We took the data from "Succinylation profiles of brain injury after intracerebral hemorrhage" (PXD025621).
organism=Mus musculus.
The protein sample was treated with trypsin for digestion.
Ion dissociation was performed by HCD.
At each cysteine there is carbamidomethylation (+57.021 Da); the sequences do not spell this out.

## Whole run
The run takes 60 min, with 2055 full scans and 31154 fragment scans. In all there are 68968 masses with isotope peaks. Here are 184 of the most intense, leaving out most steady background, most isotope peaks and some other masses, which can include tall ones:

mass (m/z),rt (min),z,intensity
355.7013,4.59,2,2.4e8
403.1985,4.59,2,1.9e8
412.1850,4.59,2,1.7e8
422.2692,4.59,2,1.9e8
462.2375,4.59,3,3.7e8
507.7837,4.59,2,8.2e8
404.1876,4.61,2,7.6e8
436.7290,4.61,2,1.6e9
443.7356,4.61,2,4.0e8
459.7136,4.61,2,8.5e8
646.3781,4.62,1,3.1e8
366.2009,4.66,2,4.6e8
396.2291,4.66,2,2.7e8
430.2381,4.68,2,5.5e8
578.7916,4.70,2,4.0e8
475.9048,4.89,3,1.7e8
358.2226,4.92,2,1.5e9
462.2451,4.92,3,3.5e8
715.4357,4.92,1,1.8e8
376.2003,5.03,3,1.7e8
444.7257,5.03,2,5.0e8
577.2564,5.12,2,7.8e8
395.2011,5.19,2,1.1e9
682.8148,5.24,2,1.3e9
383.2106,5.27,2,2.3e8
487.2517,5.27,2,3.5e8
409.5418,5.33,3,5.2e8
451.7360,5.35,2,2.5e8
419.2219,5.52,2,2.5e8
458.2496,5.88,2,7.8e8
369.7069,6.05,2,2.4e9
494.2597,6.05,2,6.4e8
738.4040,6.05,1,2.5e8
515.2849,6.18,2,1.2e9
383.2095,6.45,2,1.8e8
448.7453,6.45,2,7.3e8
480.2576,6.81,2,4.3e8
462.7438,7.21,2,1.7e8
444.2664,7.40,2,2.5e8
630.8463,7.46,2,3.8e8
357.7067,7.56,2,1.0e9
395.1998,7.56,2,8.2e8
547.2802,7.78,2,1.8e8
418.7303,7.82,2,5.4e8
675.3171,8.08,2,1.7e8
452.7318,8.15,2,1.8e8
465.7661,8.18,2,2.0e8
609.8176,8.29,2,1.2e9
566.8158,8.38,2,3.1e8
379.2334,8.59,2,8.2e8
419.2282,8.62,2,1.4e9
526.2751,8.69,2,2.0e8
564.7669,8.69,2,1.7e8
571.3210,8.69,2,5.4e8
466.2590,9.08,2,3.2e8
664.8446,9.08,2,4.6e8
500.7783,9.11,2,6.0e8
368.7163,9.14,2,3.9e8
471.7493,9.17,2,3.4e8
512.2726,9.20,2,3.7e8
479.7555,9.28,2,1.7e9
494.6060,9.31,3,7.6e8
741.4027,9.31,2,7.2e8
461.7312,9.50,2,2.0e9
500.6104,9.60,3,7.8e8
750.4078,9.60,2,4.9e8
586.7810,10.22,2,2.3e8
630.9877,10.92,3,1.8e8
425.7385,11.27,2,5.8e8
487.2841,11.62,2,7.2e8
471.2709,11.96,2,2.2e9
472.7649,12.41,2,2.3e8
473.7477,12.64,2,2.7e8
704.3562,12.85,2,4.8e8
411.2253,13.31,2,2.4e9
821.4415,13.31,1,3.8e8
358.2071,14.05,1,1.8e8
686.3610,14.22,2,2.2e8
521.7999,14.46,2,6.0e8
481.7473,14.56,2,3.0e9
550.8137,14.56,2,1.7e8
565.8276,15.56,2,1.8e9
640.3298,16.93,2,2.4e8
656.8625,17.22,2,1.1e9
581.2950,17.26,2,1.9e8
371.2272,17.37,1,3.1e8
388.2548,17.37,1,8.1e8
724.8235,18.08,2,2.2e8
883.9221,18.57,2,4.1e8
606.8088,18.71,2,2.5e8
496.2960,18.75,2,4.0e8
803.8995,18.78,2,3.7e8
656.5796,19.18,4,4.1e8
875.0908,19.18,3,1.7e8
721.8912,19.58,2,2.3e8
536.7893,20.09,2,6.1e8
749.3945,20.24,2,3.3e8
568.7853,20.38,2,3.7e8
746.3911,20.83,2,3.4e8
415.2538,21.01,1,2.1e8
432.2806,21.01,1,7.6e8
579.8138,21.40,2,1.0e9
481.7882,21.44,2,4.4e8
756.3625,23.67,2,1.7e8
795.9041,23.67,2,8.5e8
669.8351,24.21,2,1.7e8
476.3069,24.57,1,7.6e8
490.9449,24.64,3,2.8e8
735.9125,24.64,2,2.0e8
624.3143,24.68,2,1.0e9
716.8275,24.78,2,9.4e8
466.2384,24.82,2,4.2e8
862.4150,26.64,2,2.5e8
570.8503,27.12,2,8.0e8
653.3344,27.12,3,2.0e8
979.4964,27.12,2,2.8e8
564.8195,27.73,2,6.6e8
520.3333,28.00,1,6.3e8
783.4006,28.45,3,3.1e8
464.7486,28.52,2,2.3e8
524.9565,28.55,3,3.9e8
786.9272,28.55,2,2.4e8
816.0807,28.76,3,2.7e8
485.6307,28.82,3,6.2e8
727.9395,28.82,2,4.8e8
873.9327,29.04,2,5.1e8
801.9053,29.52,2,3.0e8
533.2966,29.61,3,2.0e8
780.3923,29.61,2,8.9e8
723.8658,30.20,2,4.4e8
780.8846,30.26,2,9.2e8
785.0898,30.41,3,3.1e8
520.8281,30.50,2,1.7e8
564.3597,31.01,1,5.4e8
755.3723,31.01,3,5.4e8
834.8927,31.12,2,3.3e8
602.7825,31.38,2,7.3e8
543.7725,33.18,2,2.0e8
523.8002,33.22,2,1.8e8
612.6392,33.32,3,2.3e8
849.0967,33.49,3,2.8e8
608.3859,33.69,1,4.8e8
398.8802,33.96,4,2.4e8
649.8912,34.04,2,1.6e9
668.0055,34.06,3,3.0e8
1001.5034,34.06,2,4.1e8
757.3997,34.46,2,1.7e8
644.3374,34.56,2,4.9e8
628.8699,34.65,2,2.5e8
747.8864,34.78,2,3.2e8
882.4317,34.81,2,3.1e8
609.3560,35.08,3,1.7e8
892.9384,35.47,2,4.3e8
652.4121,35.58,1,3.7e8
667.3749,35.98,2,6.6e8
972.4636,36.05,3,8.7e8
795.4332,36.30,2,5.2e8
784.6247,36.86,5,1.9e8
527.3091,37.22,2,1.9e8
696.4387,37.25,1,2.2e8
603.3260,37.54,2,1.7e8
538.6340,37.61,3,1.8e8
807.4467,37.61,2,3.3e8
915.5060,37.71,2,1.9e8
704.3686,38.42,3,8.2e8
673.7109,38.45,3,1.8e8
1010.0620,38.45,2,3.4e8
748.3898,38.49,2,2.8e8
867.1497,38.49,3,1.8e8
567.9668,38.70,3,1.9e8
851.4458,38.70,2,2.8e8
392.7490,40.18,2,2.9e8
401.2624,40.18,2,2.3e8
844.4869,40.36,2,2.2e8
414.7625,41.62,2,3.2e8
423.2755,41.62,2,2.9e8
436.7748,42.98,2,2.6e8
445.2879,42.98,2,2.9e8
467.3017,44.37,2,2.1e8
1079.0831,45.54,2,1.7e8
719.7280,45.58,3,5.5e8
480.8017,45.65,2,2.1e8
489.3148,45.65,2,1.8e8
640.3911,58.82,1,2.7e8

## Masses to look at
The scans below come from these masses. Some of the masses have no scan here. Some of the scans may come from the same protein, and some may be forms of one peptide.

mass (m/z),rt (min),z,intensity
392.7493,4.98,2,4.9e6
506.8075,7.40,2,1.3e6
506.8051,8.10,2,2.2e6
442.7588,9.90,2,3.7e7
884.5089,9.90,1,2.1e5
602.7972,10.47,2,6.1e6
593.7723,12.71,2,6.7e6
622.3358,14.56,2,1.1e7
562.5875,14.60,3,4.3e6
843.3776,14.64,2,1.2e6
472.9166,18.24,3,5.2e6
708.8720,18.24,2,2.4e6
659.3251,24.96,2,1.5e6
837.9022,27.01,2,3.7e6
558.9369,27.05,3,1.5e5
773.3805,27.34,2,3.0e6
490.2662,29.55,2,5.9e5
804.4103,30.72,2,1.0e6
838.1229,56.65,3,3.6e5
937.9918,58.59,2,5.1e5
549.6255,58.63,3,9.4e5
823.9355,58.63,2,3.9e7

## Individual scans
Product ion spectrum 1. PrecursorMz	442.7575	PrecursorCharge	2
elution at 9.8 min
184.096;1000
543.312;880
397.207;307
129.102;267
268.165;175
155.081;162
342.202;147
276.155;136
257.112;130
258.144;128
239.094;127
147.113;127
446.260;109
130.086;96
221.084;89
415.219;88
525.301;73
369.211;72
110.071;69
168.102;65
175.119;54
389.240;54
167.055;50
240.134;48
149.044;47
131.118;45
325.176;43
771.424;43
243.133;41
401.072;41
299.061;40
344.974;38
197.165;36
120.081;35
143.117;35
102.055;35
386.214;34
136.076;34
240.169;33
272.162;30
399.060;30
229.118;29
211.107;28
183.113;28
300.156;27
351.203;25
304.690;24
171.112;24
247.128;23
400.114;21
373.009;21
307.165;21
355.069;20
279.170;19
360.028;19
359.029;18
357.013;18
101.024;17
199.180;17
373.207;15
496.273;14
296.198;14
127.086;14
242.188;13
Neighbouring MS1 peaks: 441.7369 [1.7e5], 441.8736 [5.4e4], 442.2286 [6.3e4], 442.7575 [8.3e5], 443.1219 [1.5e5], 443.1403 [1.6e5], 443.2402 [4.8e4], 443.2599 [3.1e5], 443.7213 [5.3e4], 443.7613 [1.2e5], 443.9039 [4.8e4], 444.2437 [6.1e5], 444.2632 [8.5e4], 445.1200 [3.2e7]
Peak identities: 147.113 -> y1, 276.155 -> y2, 389.240 -> y3, 446.260 -> y4, 543.312 -> y5, 272.162 -> y5 2+, 771.424 -> y6, 386.214 -> y6 2+, 342.202 -> b2, 496.273 -> b4, 129.102 -> y1-H2O, 130.086 -> y1-NH3, 258.144 -> y2-H2O, 525.301 -> y5-H2O, 325.176 -> b2-NH3, 268.165 -> int. PGL, 300.156 -> int. GLE, 397.207 -> int. PGLE, 102.055 -> imm(E)
Leading candidate: LK(+100.02)PGLEK (near certain, 99%)
Source protein: 2',3'-cyclic-nucleotide 3'-phosphodiesterase (Cnp, P16330)

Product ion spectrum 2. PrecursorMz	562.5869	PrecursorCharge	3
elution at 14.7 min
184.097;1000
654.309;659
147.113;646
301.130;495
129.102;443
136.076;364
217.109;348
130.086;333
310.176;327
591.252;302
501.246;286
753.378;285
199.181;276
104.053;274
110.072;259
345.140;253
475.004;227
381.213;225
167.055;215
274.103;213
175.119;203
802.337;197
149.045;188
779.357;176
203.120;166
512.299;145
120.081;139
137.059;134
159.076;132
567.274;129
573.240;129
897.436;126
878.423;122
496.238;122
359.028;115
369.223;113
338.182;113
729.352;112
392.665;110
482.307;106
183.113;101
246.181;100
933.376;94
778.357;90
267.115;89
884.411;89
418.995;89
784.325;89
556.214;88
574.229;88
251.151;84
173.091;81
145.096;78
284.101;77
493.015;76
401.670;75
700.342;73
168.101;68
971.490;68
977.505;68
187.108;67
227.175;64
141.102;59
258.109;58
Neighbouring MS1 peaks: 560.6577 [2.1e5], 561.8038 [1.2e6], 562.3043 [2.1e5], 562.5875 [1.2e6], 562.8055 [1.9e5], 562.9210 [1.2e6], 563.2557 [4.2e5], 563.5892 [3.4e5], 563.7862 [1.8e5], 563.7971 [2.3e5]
Peak identities: 147.113 -> y1, 310.176 -> y2, 381.213 -> y3, 496.238 -> y4, 567.274 -> y5, 654.309 -> y6, 753.378 -> y7, 884.411 -> y8, 301.130 -> b2, 574.229 -> b5, 802.337 -> b6, 401.670 -> b6 2+, 933.376 -> b7, 129.102 -> y1-H2O, 130.086 -> y1-NH3, 556.214 -> b5-H2O, 784.325 -> b6-H2O, 392.665 -> b6-H2O 2+, 159.076 -> int. GT, 187.108 -> int. VS, 258.109 -> int. ADA, 274.103 -> int. DGT, 345.140 -> int. SADA, 104.053 -> imm(M), 110.072 -> imm(H), 136.076 -> imm(Y)
Leading candidate: YHDGTK(+100.02)MVSADAYK (near certain, 99%)
Source protein: 2',3'-cyclic-nucleotide 3'-phosphodiesterase (Cnp, P16330)

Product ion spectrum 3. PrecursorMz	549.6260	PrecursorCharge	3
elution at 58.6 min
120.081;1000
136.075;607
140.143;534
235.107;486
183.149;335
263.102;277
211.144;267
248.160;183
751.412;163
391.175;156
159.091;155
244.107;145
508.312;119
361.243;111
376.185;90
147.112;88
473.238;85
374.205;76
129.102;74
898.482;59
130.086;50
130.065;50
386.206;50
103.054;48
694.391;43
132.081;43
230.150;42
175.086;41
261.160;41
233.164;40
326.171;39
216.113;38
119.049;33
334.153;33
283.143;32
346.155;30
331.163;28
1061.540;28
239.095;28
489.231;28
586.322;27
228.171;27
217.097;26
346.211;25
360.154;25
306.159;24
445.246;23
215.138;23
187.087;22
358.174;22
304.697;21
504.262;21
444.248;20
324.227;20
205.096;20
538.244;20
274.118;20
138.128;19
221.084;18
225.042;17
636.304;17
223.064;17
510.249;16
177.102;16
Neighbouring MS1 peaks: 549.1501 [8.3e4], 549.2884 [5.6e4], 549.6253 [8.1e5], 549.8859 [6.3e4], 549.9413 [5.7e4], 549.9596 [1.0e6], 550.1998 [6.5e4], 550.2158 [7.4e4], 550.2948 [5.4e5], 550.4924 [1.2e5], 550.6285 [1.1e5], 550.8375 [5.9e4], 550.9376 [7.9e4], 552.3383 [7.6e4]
Peak identities: 147.112 -> y1, 248.160 -> y2, 361.243 -> y3, 508.312 -> y4, 694.391 -> y5, 751.412 -> y6, 898.482 -> y7, 1061.540 -> y8, 263.102 -> b2, 376.185 -> b3, 473.238 -> b4, 586.322 -> b5, 129.102 -> y1-H2O, 130.086 -> y1-NH3, 230.150 -> y2-H2O, 358.174 -> b3-H2O, 235.107 -> a2, 445.246 -> a4, 177.102 -> int. FG-CO, 183.149 -> int. LP-CO, 205.096 -> int. FG, 211.144 -> int. LP, 215.138 -> int. LT, 216.113 -> int. GW-CO, 233.164 -> int. FL-CO, 244.107 -> int. GW, 261.160 -> int. FL, 306.159 -> int. WF-CO, 324.227 -> int. LPL, 334.153 -> int. WF, 374.205 -> int. PLY, 391.175 -> int. FGW, 504.262 -> int. GWFL, 538.244 -> int. FGWF, 120.081 -> imm(F), 136.075 -> imm(Y), 159.091 -> imm(W)
Leading candidate: DFLPLYFGWFLTK (near certain, 99%)
Source protein: 2',3'-cyclic-nucleotide 3'-phosphodiesterase (Cnp, P16330)

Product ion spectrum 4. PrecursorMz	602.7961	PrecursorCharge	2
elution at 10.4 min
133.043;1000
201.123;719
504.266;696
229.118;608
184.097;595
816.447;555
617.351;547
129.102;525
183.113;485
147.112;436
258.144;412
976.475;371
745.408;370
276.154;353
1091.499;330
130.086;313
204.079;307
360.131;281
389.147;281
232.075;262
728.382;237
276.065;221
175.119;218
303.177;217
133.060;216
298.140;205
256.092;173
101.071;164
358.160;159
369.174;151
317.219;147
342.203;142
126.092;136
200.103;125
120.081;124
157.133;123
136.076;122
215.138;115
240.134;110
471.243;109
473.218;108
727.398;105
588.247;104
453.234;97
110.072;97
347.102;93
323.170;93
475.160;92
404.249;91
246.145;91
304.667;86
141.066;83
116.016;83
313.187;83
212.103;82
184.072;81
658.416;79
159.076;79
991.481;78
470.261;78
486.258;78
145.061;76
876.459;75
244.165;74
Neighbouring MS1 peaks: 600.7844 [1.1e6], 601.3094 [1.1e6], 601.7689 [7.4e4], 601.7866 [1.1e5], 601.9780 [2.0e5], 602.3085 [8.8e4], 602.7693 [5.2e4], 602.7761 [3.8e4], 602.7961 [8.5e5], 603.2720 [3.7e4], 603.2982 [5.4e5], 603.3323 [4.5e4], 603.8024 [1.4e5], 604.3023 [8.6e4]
Peak identities: 147.112 -> y1, 276.154 -> y2, 504.266 -> y3, 617.351 -> y4, 745.408 -> y5, 816.447 -> y6, 976.475 -> y7, 1091.499 -> y8, 229.118 -> b2, 389.147 -> b3, 588.247 -> b5, 129.102 -> y1-H2O, 130.086 -> y1-NH3, 258.144 -> y2-H2O, 486.258 -> y3-H2O, 727.398 -> y5-H2O, 728.382 -> y5-NH3, 201.123 -> a2, 200.103 -> int. AQ, 204.079 -> int. CA-CO, 232.075 -> int. CA, 276.065 -> int. DC, 313.187 -> int. AQL, 342.203 -> int. LK(+100.02), 347.102 -> int. DCA, 358.160 -> int. K(+100.02)E, 360.131 -> int. CAQ, 453.234 -> int. LK(+100.02)E-H2O, 470.261 -> int. QLK(+100.02), 471.243 -> int. LK(+100.02)E, 473.218 -> int. CAQL, 475.160 -> int. DCAQ, 101.071 -> imm(Q), 133.043 -> imm(C(cam))
Leading candidate: LDCAQLK(+100.02)EK (near certain, 99%)
Source protein: 2',3'-cyclic-nucleotide 3'-phosphodiesterase (Cnp, P16330)

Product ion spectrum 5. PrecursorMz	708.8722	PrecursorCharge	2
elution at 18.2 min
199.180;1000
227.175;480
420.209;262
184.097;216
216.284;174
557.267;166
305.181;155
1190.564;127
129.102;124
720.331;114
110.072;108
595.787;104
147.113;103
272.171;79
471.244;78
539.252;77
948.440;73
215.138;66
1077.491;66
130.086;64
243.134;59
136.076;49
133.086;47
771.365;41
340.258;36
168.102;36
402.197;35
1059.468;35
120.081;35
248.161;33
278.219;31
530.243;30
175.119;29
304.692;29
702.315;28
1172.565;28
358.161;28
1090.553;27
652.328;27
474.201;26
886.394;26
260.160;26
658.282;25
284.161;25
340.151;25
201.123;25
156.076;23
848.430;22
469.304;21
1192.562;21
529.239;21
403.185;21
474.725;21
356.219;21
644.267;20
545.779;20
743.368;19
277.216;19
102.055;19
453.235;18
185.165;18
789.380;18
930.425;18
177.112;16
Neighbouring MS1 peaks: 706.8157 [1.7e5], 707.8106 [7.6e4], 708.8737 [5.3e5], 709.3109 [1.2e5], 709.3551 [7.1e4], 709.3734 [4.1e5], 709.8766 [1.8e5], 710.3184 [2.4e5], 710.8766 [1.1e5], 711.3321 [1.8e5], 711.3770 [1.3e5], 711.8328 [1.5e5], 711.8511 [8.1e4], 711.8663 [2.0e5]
Peak identities: 147.113 -> y1, 248.161 -> y2, 305.181 -> y3, 420.209 -> y4, 557.267 -> y5, 720.331 -> y6, 948.440 -> y7, 474.725 -> y7 2+, 1077.491 -> y8, 539.252 -> y8 2+, 1190.564 -> y9, 595.787 -> y9 2+, 652.328 -> y10 2+, 227.175 -> b2, 340.258 -> b3, 469.304 -> b4, 129.102 -> y1-H2O, 130.086 -> y1-NH3, 402.197 -> y4-H2O, 403.185 -> y4-NH3, 702.315 -> y6-H2O, 930.425 -> y7-H2O, 1059.468 -> y8-H2O, 530.243 -> y8-H2O 2+, 1172.565 -> y9-H2O, 199.180 -> a2, 215.138 -> int. LE-CO, 243.134 -> int. LE, 340.151 -> int. EK(+100.02)-H2O, 356.219 -> int. ILE, 358.161 -> int. EK(+100.02), 453.235 -> int. LEK(+100.02)-H2O, 471.244 -> int. LEK(+100.02), 529.239 -> int. K(+100.02)YH, 644.267 -> int. K(+100.02)YHD, 658.282 -> int. EK(+100.02)YH, 102.055 -> imm(E), 110.072 -> imm(H), 136.076 -> imm(Y)
Leading candidate: LILEK(+100.02)YHDGTK (near certain, 99%)
Source protein: 2',3'-cyclic-nucleotide 3'-phosphodiesterase (Cnp, P16330)

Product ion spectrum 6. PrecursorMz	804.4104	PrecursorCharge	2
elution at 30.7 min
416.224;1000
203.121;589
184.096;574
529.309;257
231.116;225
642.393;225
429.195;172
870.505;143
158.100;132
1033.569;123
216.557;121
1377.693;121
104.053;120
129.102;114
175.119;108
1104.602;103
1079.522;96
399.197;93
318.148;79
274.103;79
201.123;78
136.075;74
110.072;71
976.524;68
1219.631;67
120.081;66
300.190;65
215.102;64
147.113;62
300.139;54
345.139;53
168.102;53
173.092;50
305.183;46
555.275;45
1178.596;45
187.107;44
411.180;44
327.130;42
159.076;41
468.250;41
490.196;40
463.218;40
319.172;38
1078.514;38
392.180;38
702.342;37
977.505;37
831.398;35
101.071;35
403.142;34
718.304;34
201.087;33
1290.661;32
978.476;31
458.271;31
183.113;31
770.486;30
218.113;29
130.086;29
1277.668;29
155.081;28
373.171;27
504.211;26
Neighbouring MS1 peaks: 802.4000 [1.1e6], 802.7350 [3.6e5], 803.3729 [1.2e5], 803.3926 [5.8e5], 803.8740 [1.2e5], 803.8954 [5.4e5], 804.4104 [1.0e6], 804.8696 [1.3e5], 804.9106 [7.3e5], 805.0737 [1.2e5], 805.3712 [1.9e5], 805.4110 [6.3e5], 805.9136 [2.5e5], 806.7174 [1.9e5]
Peak identities: 175.119 -> y1, 319.172 -> y3, 416.224 -> y4, 529.309 -> y5, 642.393 -> y6, 870.505 -> y7, 1033.569 -> y8, 1104.602 -> y9, 1219.631 -> y10, 1290.661 -> y11, 1377.693 -> y12, 231.116 -> b2, 318.148 -> b3, 504.211 -> b5, 399.197 -> y4-NH3, 300.139 -> b3-H2O, 203.121 -> a2, 155.081 -> int. PG, 159.076 -> int. SA, 187.107 -> int. VS, 274.103 -> int. SAD, 345.139 -> int. SADA, 373.171 -> int. VSAD, 392.180 -> int. YK(+100.02), 463.218 -> int. AYK(+100.02), 104.053 -> imm(M), 136.075 -> imm(Y)
Leading candidate: MVSADAYK(+100.02)IIPGSR (near certain, 99%)
Source protein: 2',3'-cyclic-nucleotide 3'-phosphodiesterase (Cnp, P16330)

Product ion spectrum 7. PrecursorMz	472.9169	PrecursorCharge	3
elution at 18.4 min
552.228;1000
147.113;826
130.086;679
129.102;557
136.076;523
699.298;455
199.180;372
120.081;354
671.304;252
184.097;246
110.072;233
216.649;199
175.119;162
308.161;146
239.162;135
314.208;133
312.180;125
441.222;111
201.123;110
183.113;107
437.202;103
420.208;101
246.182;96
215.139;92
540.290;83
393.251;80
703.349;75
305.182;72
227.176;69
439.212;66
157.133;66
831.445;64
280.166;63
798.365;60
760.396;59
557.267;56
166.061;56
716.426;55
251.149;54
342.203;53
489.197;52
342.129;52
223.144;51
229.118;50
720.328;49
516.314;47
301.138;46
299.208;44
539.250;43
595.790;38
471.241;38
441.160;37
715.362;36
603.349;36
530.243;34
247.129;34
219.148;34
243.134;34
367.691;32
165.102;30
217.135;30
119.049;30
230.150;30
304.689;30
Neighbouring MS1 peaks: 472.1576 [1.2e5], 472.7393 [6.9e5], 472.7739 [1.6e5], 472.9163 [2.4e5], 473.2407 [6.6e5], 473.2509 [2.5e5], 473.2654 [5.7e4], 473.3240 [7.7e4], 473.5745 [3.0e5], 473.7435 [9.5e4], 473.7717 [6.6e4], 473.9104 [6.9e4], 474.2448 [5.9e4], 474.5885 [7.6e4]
Same neutral mass as scan 5, in a different charge state and at about the same time. Shared peaks include that scan's b2, y1, y3, y4, y5, y6, y8 2+ and y9 2+.
Peak identities: 147.113 -> y1, 305.182 -> y3, 420.208 -> y4, 557.267 -> y5, 720.328 -> y6, 539.250 -> y8 2+, 595.790 -> y9 2+, 227.176 -> b2, 129.102 -> y1-H2O, 130.086 -> y1-NH3, 230.150 -> y2-H2O, 530.243 -> y8-H2O 2+, 199.180 -> a2, 471.241 -> int. LEK(+100.02), 110.072 -> imm(H), 136.076 -> imm(Y)
Leading candidate: LILEK(+100.02)YHDGTK (near certain, 99%)
Source protein: 2',3'-cyclic-nucleotide 3'-phosphodiesterase (Cnp, P16330)

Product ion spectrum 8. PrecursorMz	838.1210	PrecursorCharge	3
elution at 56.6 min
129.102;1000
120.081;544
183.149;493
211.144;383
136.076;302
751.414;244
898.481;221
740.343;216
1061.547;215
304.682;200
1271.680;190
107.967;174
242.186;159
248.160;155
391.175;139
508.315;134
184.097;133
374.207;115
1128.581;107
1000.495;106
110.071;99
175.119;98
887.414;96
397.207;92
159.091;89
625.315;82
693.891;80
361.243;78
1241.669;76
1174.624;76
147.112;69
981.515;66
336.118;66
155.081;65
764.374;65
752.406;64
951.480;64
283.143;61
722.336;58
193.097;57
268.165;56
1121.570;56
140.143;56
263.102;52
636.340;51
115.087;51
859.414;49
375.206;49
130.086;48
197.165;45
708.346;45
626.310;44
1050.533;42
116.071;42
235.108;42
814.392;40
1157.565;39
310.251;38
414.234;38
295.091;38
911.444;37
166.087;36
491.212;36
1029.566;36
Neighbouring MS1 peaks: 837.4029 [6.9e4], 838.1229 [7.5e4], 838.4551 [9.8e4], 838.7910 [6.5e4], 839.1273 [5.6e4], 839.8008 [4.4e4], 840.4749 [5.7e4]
Compared with scan 3, the neutral mass is about 865.49 Da heavier. Shared peaks include that scan's y1, y2, y3, y4, y6, y7 and y8. Shifted by that mass: that scan's b2 to 1128.581 (b9 here), b3 to 1241.669 (b10 here).
Peak identities: 147.112 -> y1, 248.160 -> y2, 361.243 -> y3, 508.315 -> y4, 751.414 -> y6, 898.481 -> y7, 1061.547 -> y8, 1174.624 -> y9, 1271.680 -> y10, 636.340 -> y10 2+, 242.186 -> b2, 981.515 -> b8, 1128.581 -> b9, 1241.669 -> b10, 129.102 -> y1-H2O, 130.086 -> y1-NH3, 116.071 -> y2-NH3 2+, 1050.533 -> y16-NH3 2+, 268.165 -> int. PGL, 374.207 -> int. PLY, 391.175 -> int. FGW, 397.207 -> int. PGLE, 491.212 -> int. K(+100.02)DF, 625.315 -> int. PGLEK(+100.02), 740.343 -> int. PGLEK(+100.02)D, 764.374 -> int. PLYFGW, 120.081 -> imm(F), 136.076 -> imm(Y), 159.091 -> imm(W)
Leading candidate: LKPGLEK(+100.02)DFLPLYFGWFLTK (very likely, 95%)
Source protein: 2',3'-cyclic-nucleotide 3'-phosphodiesterase (Cnp, P16330)

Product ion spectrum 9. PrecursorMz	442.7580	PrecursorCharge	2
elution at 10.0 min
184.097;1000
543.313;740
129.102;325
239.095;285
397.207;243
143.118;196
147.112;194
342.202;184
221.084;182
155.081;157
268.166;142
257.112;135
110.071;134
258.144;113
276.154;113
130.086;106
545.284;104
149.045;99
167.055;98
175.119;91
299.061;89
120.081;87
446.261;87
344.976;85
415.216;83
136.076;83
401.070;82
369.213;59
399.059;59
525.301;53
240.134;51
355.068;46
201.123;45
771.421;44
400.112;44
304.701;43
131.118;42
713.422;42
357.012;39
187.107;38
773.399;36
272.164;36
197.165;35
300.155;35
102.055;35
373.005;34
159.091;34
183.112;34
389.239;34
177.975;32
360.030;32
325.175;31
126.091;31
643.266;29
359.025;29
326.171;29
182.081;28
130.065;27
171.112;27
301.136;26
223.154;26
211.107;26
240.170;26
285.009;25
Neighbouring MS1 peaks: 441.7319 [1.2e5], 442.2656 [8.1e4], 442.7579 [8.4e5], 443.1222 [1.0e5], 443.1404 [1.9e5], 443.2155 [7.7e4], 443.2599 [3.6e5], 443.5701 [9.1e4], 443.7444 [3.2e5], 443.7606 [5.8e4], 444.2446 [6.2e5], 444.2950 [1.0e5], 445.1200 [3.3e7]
Same precursor as scan 1 and at about the same time. The peaks in common include that scan's b2, y1, y2, y3, y4, y5 and y6.
Peak identities: 147.112 -> y1, 276.154 -> y2, 389.239 -> y3, 446.261 -> y4, 543.313 -> y5, 771.421 -> y6, 342.202 -> b2, 129.102 -> y1-H2O, 130.086 -> y1-NH3, 258.144 -> y2-H2O, 525.301 -> y5-H2O, 325.175 -> b2-NH3, 268.166 -> int. PGL, 300.155 -> int. GLE, 397.207 -> int. PGLE, 102.055 -> imm(E)
Leading candidate: LK(+100.02)PGLEK (near certain, 99%)
Source protein: 2',3'-cyclic-nucleotide 3'-phosphodiesterase (Cnp, P16330)

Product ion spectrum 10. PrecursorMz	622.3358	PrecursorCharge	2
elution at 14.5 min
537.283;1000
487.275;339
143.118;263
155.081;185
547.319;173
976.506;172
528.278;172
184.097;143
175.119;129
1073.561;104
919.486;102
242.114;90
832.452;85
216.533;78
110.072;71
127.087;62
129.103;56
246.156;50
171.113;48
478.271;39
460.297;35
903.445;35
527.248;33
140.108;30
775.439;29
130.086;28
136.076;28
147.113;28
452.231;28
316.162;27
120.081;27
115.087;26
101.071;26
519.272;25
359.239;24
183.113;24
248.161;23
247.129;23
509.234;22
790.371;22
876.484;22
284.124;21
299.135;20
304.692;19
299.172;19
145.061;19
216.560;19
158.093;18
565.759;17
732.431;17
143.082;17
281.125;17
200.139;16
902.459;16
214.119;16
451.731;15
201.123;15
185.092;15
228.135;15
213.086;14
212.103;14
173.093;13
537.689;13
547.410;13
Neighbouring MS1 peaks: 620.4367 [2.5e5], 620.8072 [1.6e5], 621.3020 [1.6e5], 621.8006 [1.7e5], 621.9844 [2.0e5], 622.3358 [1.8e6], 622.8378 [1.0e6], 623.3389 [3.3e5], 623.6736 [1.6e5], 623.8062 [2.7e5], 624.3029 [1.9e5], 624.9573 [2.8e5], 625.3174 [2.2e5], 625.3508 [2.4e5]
Peak identities: 175.119 -> y1, 246.156 -> y2, 359.239 -> y3, 547.319 -> y5, 775.439 -> y6, 832.452 -> y7, 919.486 -> y8, 976.506 -> y9, 1073.561 -> y10, 537.283 -> y10 2+, 171.113 -> b2, 158.093 -> y1-NH3, 902.459 -> y8-NH3, 451.731 -> y8-NH3 2+, 528.278 -> y10-H2O 2+, 143.118 -> a2, 127.087 -> int. PG-CO, 145.061 -> int. GS, 155.081 -> int. PG, 242.114 -> int. PGS, 299.135 -> int. PGSG, 527.248 -> int. PGSGK(+100.02)
Leading candidate: GLPGSGK(+100.02)STLAR (near certain, 99%)
Source protein: 2',3'-cyclic-nucleotide 3'-phosphodiesterase (Cnp, P16330)

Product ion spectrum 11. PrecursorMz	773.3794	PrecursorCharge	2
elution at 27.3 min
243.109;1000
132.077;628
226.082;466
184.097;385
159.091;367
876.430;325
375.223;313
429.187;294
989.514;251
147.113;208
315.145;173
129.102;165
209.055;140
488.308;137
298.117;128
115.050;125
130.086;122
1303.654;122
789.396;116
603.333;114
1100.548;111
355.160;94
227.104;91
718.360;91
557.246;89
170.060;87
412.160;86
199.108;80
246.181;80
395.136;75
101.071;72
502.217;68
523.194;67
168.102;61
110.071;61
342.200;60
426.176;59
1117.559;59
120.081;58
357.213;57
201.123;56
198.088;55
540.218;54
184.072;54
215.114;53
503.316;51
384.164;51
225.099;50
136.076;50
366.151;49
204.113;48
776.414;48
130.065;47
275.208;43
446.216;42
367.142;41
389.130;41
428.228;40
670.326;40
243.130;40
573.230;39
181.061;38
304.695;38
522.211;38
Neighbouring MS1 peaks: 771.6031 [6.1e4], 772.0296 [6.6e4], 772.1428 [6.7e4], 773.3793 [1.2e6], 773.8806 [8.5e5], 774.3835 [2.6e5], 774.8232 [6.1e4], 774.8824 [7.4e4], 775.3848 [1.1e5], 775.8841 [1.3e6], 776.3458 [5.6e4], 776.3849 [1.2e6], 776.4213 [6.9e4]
Peak identities: 147.113 -> y1, 375.223 -> y2, 488.308 -> y3, 603.333 -> y4, 718.360 -> y5, 789.396 -> y6, 876.430 -> y7, 989.514 -> y8, 1303.654 -> y10, 243.109 -> b2, 429.187 -> b3, 557.246 -> b4, 670.326 -> b5, 129.102 -> y1-H2O, 130.086 -> y1-NH3, 357.213 -> y2-H2O, 1100.548 -> y9-NH3, 225.099 -> b2-H2O, 226.082 -> b2-NH3, 412.160 -> b3-NH3, 540.218 -> b4-NH3, 215.114 -> a2, 201.123 -> int. LS, 315.145 -> int. QW, 342.200 -> int. LK(+100.02), 389.130 -> int. SADD, 428.228 -> int. WQL, 101.071 -> imm(Q), 159.091 -> imm(W)
Leading candidate: NQWQLSADDLK(+100.02)K (near certain, 99%)
Source protein: 2',3'-cyclic-nucleotide 3'-phosphodiesterase (Cnp, P16330)

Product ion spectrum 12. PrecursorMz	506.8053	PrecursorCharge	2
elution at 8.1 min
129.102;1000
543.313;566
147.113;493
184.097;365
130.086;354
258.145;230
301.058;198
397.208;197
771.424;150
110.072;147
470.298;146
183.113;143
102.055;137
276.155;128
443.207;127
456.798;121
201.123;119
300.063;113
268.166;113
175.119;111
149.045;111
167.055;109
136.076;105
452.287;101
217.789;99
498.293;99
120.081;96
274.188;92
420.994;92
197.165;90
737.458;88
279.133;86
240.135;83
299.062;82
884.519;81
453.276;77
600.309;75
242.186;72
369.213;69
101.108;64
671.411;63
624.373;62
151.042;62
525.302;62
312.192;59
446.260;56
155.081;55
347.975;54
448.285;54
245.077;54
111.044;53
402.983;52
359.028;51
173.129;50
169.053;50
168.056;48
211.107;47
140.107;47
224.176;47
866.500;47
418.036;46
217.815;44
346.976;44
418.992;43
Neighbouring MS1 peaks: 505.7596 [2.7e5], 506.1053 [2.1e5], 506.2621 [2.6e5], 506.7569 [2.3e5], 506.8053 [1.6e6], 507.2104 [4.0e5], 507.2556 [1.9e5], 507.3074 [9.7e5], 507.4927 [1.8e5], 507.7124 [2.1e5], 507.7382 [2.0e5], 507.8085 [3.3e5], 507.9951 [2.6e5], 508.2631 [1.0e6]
Relative to scan 9, the neutral mass is about 128.09 Da heavier. Recurring here: that scan's y1, y2, y4, y5 and y6. Moved by the same mass: scan 9's b2 to 470.298 (b3 here).
Peak identities: 147.113 -> y1, 276.155 -> y2, 446.260 -> y4, 543.313 -> y5, 771.424 -> y6, 884.519 -> y7, 242.186 -> b2, 470.298 -> b3, 624.373 -> b5, 737.458 -> b6, 866.500 -> b7, 129.102 -> y1-H2O, 130.086 -> y1-NH3, 258.145 -> y2-H2O, 525.302 -> y5-H2O, 224.176 -> b2-H2O, 452.287 -> b3-H2O, 453.276 -> b3-NH3, 101.108 -> a1, 498.293 -> p-NH3 2+, 268.166 -> int. PGL, 397.208 -> int. PGLE, 102.055 -> imm(E)
Leading candidate: KLK(+100.02)PGLEK (near certain, 99%)
Source protein: 2',3'-cyclic-nucleotide 3'-phosphodiesterase (Cnp, P16330)

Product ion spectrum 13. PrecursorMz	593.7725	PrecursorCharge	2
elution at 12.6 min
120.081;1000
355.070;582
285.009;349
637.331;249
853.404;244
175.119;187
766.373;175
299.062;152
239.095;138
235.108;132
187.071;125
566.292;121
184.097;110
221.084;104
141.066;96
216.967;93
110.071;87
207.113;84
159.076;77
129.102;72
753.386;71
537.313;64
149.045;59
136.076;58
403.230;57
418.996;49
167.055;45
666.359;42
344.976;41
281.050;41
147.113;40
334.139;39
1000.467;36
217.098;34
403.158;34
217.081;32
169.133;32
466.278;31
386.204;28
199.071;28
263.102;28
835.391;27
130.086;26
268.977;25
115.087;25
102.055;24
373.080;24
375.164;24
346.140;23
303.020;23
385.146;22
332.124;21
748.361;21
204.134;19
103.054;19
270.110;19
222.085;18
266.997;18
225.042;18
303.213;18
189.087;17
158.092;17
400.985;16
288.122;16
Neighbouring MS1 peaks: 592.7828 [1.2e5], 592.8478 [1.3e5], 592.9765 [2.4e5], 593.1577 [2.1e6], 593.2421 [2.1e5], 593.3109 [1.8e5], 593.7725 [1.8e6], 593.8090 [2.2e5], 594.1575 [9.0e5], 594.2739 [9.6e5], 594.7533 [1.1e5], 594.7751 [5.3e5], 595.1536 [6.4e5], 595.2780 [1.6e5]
Peak identities: 175.119 -> y1, 403.230 -> y2, 566.292 -> y3, 637.331 -> y4, 766.373 -> y5, 853.404 -> y6, 1000.467 -> y7, 187.071 -> b2, 334.139 -> b3, 158.092 -> y1-NH3, 386.204 -> y2-NH3, 748.361 -> y5-H2O, 835.391 -> y6-H2O, 403.158 -> b4-H2O, 159.076 -> a2, 189.087 -> int. SE-CO, 199.071 -> int. SE-H2O, 207.113 -> int. FS-CO, 217.081 -> int. SE, 217.098 -> int. FS-H2O, 235.108 -> int. FS, 263.102 -> int. DF, 102.055 -> imm(E), 120.081 -> imm(F), 136.076 -> imm(Y)
Leading candidate: ADFSEAYK(+100.02)R (near certain, 99%)
Source protein: 2',3'-cyclic-nucleotide 3'-phosphodiesterase (Cnp, P16330)

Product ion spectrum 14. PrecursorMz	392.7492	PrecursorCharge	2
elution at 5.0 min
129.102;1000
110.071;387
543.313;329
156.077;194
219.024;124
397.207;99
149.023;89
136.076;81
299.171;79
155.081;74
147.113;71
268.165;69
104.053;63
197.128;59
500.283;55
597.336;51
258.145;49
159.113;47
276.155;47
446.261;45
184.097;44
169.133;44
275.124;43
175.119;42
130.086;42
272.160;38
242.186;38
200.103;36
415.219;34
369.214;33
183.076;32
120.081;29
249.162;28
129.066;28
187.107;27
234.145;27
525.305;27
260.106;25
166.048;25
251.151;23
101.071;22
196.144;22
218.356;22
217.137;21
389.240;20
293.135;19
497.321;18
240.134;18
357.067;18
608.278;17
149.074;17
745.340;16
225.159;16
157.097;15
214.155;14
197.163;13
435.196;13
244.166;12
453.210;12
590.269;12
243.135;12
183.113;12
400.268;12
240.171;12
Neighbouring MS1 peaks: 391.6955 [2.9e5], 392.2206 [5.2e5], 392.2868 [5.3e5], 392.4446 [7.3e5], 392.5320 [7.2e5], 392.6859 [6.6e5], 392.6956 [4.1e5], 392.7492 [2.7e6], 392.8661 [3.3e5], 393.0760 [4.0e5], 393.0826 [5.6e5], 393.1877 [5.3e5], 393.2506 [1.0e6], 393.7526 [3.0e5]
Relative to scan 1, the neutral mass is about 100.02 Da lighter. Shared peaks include that scan's y1, y2, y3, y4, y5 and y5 2+. Shifted by that mass: that scan's b2 to 242.186.
Peak identities: 147.113 -> y1, 276.155 -> y2, 389.240 -> y3, 446.261 -> y4, 543.313 -> y5, 272.160 -> y5 2+, 242.186 -> b2, 129.102 -> y1-H2O, 130.086 -> y1-NH3, 258.145 -> y2-H2O, 525.305 -> y5-H2O, 225.159 -> b2-NH3
Leading candidate: LKPGLEK (near certain, 99%)
Source protein: 2',3'-cyclic-nucleotide 3'-phosphodiesterase (Cnp, P16330)

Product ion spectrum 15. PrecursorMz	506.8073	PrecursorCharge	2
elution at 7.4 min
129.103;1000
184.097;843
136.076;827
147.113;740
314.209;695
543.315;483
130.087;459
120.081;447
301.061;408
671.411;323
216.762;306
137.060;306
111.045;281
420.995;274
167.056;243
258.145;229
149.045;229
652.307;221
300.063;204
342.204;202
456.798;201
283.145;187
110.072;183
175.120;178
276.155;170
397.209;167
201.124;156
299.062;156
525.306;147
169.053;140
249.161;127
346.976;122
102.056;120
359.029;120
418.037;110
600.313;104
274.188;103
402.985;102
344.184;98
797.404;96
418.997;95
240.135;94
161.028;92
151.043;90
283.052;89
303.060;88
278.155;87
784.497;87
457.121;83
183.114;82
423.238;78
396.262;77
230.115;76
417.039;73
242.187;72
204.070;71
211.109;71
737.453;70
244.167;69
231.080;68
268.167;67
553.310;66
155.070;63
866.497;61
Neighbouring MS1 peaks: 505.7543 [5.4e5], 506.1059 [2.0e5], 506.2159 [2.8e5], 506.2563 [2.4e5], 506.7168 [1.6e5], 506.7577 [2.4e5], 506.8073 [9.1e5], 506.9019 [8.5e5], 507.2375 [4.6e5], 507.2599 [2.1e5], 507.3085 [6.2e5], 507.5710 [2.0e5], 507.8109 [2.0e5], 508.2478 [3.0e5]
Same precursor as scan 12. A modification may sit on another residue here, which would move the fragments between the two sites. Recurring here: that scan's b6, b7, y1, y2 and y5.
Peak identities: 147.113 -> y1, 276.155 -> y2, 543.315 -> y5, 671.411 -> y6, 784.497 -> y7, 342.204 -> b2, 737.453 -> b6, 866.497 -> b7, 129.103 -> y1-H2O, 130.087 -> y1-NH3, 258.145 -> y2-H2O, 525.306 -> y5-H2O, 201.124 -> a1, 314.209 -> a2, 268.167 -> int. PGL, 396.262 -> int. LKPG, 397.209 -> int. PGLE, 102.056 -> imm(E)
Leading candidate: K(+100.02)LKPGLEK (near certain, 99%)
Source protein: 2',3'-cyclic-nucleotide 3'-phosphodiesterase (Cnp, P16330)

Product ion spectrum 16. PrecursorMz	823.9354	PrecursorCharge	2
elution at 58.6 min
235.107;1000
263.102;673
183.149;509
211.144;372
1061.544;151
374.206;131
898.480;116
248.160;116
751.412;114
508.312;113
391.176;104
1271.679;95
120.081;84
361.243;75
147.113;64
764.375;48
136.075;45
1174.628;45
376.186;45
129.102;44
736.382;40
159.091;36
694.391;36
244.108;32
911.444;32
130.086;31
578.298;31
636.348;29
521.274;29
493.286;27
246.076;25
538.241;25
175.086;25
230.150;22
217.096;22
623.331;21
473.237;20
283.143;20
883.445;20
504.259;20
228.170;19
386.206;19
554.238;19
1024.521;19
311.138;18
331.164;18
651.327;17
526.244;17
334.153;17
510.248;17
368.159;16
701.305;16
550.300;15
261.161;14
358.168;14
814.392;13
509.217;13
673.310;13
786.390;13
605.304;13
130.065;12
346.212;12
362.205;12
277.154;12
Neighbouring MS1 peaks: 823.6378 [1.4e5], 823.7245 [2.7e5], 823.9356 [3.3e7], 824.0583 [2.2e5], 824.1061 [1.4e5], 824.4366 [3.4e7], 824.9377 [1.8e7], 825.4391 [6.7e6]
Same neutral mass as scan 3, in a different charge state and at about the same time. Recurring here: scan 3's y1, y2, y3, y4, y5, y6, y7 and y8.
Peak identities: 147.113 -> y1, 248.160 -> y2, 361.243 -> y3, 508.312 -> y4, 694.391 -> y5, 751.412 -> y6, 898.480 -> y7, 1061.544 -> y8, 1174.628 -> y9, 1271.679 -> y10, 636.348 -> y10 2+, 263.102 -> b2, 376.186 -> b3, 473.237 -> b4, 129.102 -> y1-H2O, 130.086 -> y1-NH3, 230.150 -> y2-H2O, 235.107 -> a2, 183.149 -> int. LP-CO, 211.144 -> int. LP, 244.108 -> int. GW, 261.161 -> int. FL, 277.154 -> int. LY, 283.143 -> int. YF-CO, 311.138 -> int. YF, 334.153 -> int. WF, 362.205 -> int. FLT, 368.159 -> int. YFG, 374.206 -> int. PLY, 391.176 -> int. FGW, 504.259 -> int. GWFL, 521.274 -> int. PLYF, 538.241 -> int. FGWF, 554.238 -> int. YFGW, 578.298 -> int. PLYFG, 764.375 -> int. PLYFGW, 120.081 -> imm(F), 136.075 -> imm(Y), 159.091 -> imm(W)
Leading candidate: DFLPLYFGWFLTK (near certain, 99%)
Source protein: 2',3'-cyclic-nucleotide 3'-phosphodiesterase (Cnp, P16330)

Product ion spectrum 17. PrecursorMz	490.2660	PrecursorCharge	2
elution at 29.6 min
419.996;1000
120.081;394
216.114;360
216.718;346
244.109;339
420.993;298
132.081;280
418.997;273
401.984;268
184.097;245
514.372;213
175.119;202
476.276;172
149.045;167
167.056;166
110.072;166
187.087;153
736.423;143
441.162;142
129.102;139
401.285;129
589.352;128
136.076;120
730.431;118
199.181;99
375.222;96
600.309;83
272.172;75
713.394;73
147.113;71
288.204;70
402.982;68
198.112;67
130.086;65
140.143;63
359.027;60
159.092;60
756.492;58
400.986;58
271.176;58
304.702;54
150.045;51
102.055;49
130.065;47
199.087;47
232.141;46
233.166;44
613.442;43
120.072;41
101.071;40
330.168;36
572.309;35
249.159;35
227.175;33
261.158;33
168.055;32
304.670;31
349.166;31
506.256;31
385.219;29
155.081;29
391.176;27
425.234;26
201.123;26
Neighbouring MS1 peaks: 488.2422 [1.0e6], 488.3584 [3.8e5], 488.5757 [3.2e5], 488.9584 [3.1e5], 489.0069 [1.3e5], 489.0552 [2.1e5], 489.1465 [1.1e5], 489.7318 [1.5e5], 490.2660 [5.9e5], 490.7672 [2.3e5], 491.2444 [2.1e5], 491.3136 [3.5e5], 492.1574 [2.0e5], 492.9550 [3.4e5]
Peak identities: 147.113 -> y1, 375.222 -> y2, 476.276 -> y3, 589.352 -> y4, 736.423 -> y5, 244.109 -> b2, 391.176 -> b3, 129.102 -> y1-H2O, 130.086 -> y1-NH3, 216.114 -> a2, 120.081 -> imm(F), 159.092 -> imm(W)
Leading candidate: GWFLTK(+100.02)K (very likely, 90%)
Source protein: 2',3'-cyclic-nucleotide 3'-phosphodiesterase (Cnp, P16330)

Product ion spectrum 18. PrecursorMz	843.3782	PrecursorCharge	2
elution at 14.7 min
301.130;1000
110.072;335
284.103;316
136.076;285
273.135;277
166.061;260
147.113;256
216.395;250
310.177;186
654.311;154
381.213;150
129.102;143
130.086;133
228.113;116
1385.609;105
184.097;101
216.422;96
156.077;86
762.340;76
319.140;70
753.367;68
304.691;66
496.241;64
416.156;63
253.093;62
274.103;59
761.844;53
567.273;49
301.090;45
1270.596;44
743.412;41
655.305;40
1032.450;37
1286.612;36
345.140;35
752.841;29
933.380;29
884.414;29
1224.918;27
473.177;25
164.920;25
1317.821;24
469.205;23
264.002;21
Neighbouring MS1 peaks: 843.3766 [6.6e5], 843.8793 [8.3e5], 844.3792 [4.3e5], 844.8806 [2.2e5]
Same neutral mass as scan 2, at another charge and at about the same time. Shared peaks include that scan's y1, y2, y3, y4, y5, y6, y7 and y8.
Peak identities: 147.113 -> y1, 310.177 -> y2, 381.213 -> y3, 496.241 -> y4, 567.273 -> y5, 654.311 -> y6, 753.367 -> y7, 884.414 -> y8, 1270.596 -> y11, 1385.609 -> y12, 761.844 -> y13 2+, 301.130 -> b2, 416.156 -> b3, 473.177 -> b4, 933.380 -> b7, 1032.450 -> b8, 129.102 -> y1-H2O, 130.086 -> y1-NH3, 752.841 -> y13-H2O 2+, 273.135 -> a2, 253.093 -> int. HD, 274.103 -> int. DGT, 345.140 -> int. SADA, 110.072 -> imm(H), 136.076 -> imm(Y), 762.340 -> y13 2+ 13C
Leading candidate: YHDGTK(+100.02)MVSADAYK (near certain, 99%)
Source protein: 2',3'-cyclic-nucleotide 3'-phosphodiesterase (Cnp, P16330)

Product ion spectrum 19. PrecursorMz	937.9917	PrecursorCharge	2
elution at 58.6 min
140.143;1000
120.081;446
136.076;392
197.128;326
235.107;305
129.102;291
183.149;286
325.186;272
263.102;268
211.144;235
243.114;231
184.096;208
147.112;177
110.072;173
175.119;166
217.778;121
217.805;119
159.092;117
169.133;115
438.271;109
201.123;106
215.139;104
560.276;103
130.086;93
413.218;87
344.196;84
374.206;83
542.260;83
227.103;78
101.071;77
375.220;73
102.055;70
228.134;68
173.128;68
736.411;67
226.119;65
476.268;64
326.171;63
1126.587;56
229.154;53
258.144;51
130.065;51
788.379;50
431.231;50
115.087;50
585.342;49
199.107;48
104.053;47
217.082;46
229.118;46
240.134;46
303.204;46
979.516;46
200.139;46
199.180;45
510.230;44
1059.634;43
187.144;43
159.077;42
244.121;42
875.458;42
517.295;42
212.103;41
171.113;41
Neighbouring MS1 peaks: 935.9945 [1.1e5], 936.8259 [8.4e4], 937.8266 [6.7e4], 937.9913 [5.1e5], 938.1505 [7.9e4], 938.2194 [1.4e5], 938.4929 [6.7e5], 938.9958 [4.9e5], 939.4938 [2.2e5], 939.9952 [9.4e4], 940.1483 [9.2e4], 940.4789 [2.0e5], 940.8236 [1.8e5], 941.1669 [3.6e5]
Relative to scan 17, the neutral mass is about 895.45 Da heavier. Shared peaks include that scan's y1, y2, y3 and y5.
Peak identities: 147.112 -> y1, 375.220 -> y2, 476.268 -> y3, 736.411 -> y5, 979.516 -> y7, 1126.587 -> y8, 263.102 -> b2, 129.102 -> y1-H2O, 130.086 -> y1-NH3, 235.107 -> a2, 374.206 -> int. PLY, 120.081 -> imm(F), 136.076 -> imm(Y), 159.092 -> imm(W)
Leading candidate: DFLPLYFGWFLTK(+100.02)K (likely, 80%)
Source protein: 2',3'-cyclic-nucleotide 3'-phosphodiesterase (Cnp, P16330), if the peptide is right

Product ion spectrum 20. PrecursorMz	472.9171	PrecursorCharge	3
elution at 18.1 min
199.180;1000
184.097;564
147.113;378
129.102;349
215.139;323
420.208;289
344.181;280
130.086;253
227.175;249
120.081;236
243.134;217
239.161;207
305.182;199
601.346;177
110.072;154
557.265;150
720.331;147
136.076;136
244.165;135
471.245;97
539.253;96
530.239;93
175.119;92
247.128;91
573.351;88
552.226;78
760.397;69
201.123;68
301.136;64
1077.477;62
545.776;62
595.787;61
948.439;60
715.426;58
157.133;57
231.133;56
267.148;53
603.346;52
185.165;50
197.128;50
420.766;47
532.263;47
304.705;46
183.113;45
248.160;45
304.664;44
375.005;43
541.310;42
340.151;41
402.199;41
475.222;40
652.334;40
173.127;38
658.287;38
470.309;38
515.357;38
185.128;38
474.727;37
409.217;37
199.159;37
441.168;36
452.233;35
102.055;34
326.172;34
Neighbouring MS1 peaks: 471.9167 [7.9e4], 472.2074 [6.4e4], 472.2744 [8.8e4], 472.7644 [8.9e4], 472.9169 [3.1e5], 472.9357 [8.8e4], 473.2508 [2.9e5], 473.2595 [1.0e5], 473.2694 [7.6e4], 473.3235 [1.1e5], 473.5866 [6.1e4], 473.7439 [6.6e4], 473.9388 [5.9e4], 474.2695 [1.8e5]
The same neutral mass as scan 5, at another charge and at about the same time. Shared peaks include that scan's y5, y6, y7, y7 2+, y8, y8 2+, y9 2+ and y10 2+.
Peak identities: 147.113 -> y1, 248.160 -> y2, 305.182 -> y3, 420.208 -> y4, 557.265 -> y5, 720.331 -> y6, 948.439 -> y7, 474.727 -> y7 2+, 1077.477 -> y8, 539.253 -> y8 2+, 595.787 -> y9 2+, 652.334 -> y10 2+, 227.175 -> b2, 129.102 -> y1-H2O, 130.086 -> y1-NH3, 231.133 -> y2-NH3, 402.199 -> y4-H2O, 530.239 -> y8-H2O 2+, 199.180 -> a2, 215.139 -> int. LE-CO, 243.134 -> int. LE, 471.245 -> int. LEK(+100.02), 658.287 -> int. EK(+100.02)YH, 102.055 -> imm(E), 110.072 -> imm(H), 136.076 -> imm(Y)
Leading candidate: LILEK(+100.02)YHDGTK (near certain, 99%)
Source protein: 2',3'-cyclic-nucleotide 3'-phosphodiesterase (Cnp, P16330)

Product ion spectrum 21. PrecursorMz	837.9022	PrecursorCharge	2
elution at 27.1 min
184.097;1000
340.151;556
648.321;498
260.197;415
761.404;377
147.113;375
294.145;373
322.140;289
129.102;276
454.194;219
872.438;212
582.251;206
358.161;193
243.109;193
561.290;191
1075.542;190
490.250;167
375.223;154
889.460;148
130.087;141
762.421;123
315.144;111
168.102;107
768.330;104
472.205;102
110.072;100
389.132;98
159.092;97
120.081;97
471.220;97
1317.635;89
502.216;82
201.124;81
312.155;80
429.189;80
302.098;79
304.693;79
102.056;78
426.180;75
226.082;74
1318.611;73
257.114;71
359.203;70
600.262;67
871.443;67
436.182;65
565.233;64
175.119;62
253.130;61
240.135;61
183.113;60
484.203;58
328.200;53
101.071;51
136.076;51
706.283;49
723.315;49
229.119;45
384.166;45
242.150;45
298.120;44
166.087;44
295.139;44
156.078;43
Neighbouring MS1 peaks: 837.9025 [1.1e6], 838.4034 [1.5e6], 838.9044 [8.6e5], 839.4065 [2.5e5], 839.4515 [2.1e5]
Peak identities: 147.113 -> y1, 260.197 -> y2, 375.223 -> y3, 490.250 -> y4, 561.290 -> y5, 648.321 -> y6, 761.404 -> y7, 889.460 -> y8, 1075.542 -> y9, 1317.635 -> y11, 358.161 -> b2, 472.205 -> b3, 600.262 -> b4, 129.102 -> y1-H2O, 130.087 -> y1-NH3, 872.438 -> y8-NH3, 340.151 -> b2-H2O, 454.194 -> b3-H2O, 582.251 -> b4-H2O, 768.330 -> b5-H2O, 102.056 -> a1, 183.113 -> int. LS-H2O, 201.124 -> int. LS, 229.119 -> int. DL, 242.150 -> int. QL, 243.109 -> int. NQ, 302.098 -> int. ADD, 315.144 -> int. QW, 389.132 -> int. SADD, 429.189 -> int. NQW, 471.220 -> int. K(+100.02)NQ, 101.071 -> imm(Q), 159.092 -> imm(W)
Leading candidate: EK(+100.02)NQWQLSADDLK (near certain, 99%)
Source protein: 2',3'-cyclic-nucleotide 3'-phosphodiesterase (Cnp, P16330)

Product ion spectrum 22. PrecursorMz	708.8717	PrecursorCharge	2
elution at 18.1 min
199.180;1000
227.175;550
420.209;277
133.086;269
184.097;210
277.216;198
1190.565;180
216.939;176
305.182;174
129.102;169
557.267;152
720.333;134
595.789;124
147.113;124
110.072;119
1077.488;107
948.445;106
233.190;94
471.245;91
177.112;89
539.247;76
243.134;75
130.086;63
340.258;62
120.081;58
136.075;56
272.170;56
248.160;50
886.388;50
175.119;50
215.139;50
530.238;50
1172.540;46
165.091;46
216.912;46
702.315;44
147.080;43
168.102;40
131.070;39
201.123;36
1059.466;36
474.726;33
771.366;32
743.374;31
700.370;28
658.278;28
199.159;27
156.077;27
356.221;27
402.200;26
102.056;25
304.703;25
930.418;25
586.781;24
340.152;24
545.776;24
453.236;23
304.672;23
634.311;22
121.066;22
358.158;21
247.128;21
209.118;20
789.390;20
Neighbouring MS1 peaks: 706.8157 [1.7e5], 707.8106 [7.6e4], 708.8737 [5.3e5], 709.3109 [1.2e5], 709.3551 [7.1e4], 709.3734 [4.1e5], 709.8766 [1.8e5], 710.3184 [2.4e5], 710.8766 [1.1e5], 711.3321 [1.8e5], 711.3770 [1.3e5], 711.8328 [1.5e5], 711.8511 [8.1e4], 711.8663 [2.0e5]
The same neutral mass as scan 7, in a different charge state and at about the same time. The peaks in common include scan 7's b2, y1, y3, y4, y5, y6, y8 2+ and y9 2+.
Peak identities: 147.113 -> y1, 248.160 -> y2, 305.182 -> y3, 420.209 -> y4, 557.267 -> y5, 720.333 -> y6, 948.445 -> y7, 474.726 -> y7 2+, 1077.488 -> y8, 539.247 -> y8 2+, 1190.565 -> y9, 595.789 -> y9 2+, 227.175 -> b2, 340.258 -> b3, 129.102 -> y1-H2O, 130.086 -> y1-NH3, 402.200 -> y4-H2O, 702.315 -> y6-H2O, 1059.466 -> y8-H2O, 530.238 -> y8-H2O 2+, 586.781 -> y9-H2O 2+, 199.180 -> a2, 215.139 -> int. LE-CO, 243.134 -> int. LE, 340.152 -> int. EK(+100.02)-H2O, 356.221 -> int. ILE, 358.158 -> int. EK(+100.02), 453.236 -> int. LEK(+100.02)-H2O, 471.245 -> int. LEK(+100.02), 634.311 -> int. LEK(+100.02)Y, 102.056 -> imm(E), 110.072 -> imm(H), 136.075 -> imm(Y)
Leading candidate: LILEK(+100.02)YHDGTK (near certain, 99%)
Source protein: 2',3'-cyclic-nucleotide 3'-phosphodiesterase (Cnp, P16330)

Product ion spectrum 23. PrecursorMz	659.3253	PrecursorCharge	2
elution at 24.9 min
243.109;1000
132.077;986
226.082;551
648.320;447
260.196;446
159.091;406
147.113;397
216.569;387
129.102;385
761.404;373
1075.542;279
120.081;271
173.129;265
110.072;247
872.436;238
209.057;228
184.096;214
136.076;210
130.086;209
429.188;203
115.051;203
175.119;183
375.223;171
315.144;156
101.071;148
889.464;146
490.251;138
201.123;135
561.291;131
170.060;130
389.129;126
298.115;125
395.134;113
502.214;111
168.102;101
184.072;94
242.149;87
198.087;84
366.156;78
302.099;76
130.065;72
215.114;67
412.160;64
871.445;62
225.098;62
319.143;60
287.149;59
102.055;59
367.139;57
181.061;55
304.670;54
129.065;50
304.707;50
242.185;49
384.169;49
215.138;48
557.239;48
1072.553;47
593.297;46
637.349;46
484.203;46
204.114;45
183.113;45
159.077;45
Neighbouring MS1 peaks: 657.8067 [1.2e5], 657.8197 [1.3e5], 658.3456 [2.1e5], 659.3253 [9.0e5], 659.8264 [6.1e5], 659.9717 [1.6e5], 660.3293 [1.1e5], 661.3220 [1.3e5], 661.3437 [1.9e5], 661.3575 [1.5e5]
Against scan 11, the neutral mass is about 228.11 Da lighter. Shared peaks include scan 11's b2, b3 and y1. Shifted by that mass: that scan's y3 to 260.196 (y2 here), y4 to 375.223 (y3 here), y5 to 490.251 (y4 here), y6 to 561.291 (y5 here), y7 to 648.320 (y6 here).
Peak identities: 147.113 -> y1, 260.196 -> y2, 375.223 -> y3, 490.251 -> y4, 561.291 -> y5, 648.320 -> y6, 761.404 -> y7, 889.464 -> y8, 1075.542 -> y9, 243.109 -> b2, 429.188 -> b3, 129.102 -> y1-H2O, 130.086 -> y1-NH3, 242.185 -> y2-H2O, 871.445 -> y8-H2O, 872.436 -> y8-NH3, 593.297 -> y10-H2O 2+, 225.098 -> b2-H2O, 226.082 -> b2-NH3, 412.160 -> b3-NH3, 215.114 -> a2, 159.077 -> int. SA, 173.129 -> int. LS-CO, 183.113 -> int. LS-H2O, 201.123 -> int. LS, 242.149 -> int. QL, 287.149 -> int. QW-CO, 302.099 -> int. ADD, 315.144 -> int. QW, 389.129 -> int. SADD, 101.071 -> imm(Q), 159.091 -> imm(W)
Leading candidate: NQWQLSADDLK (near certain, 99%)
Source protein: 2',3'-cyclic-nucleotide 3'-phosphodiesterase (Cnp, P16330)

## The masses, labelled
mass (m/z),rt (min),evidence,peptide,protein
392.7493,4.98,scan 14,LKPGLEK,Cnp
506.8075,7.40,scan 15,K(+100.02)LKPGLEK,Cnp
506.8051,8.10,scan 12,KLK(+100.02)PGLEK,Cnp
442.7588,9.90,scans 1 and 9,LK(+100.02)PGLEK,Cnp
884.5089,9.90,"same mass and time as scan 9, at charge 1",LK(+100.02)PGLEK,Cnp
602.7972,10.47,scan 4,LDCAQLK(+100.02)EK,Cnp
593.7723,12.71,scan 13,ADFSEAYK(+100.02)R,Cnp
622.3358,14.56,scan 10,GLPGSGK(+100.02)STLAR,Cnp
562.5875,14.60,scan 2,YHDGTK(+100.02)MVSADAYK,Cnp
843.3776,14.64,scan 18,YHDGTK(+100.02)MVSADAYK,Cnp
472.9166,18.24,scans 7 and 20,LILEK(+100.02)YHDGTK,Cnp
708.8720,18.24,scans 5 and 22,LILEK(+100.02)YHDGTK,Cnp
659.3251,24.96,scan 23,NQWQLSADDLK,Cnp
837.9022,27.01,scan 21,EK(+100.02)NQWQLSADDLK,Cnp
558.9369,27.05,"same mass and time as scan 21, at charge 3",EK(+100.02)NQWQLSADDLK,Cnp
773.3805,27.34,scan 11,NQWQLSADDLK(+100.02)K,Cnp
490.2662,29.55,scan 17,GWFLTK(+100.02)K,Cnp
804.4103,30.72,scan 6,MVSADAYK(+100.02)IIPGSR,Cnp
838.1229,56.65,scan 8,LKPGLEK(+100.02)DFLPLYFGWFLTK,Cnp
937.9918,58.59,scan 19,DFLPLYFGWFLTK(+100.02)K (uncertain),"Cnp, if the peptide is right"
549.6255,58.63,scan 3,DFLPLYFGWFLTK,Cnp
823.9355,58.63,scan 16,DFLPLYFGWFLTK,Cnp

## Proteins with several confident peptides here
- Scans 1, 2, 3, 4, 5, 6, 7, 8, 9, 10, 11, 12, 13, 14, 15, 16, 17, 18, 20, 21, 22 and 23: 14 peptides of 2',3'-cyclic-nucleotide 3'-phosphodiesterase (Cnp, P16330). These scans cover residues 57-102 and 155-196 of its 420 residues. Scan 19 may belong here too.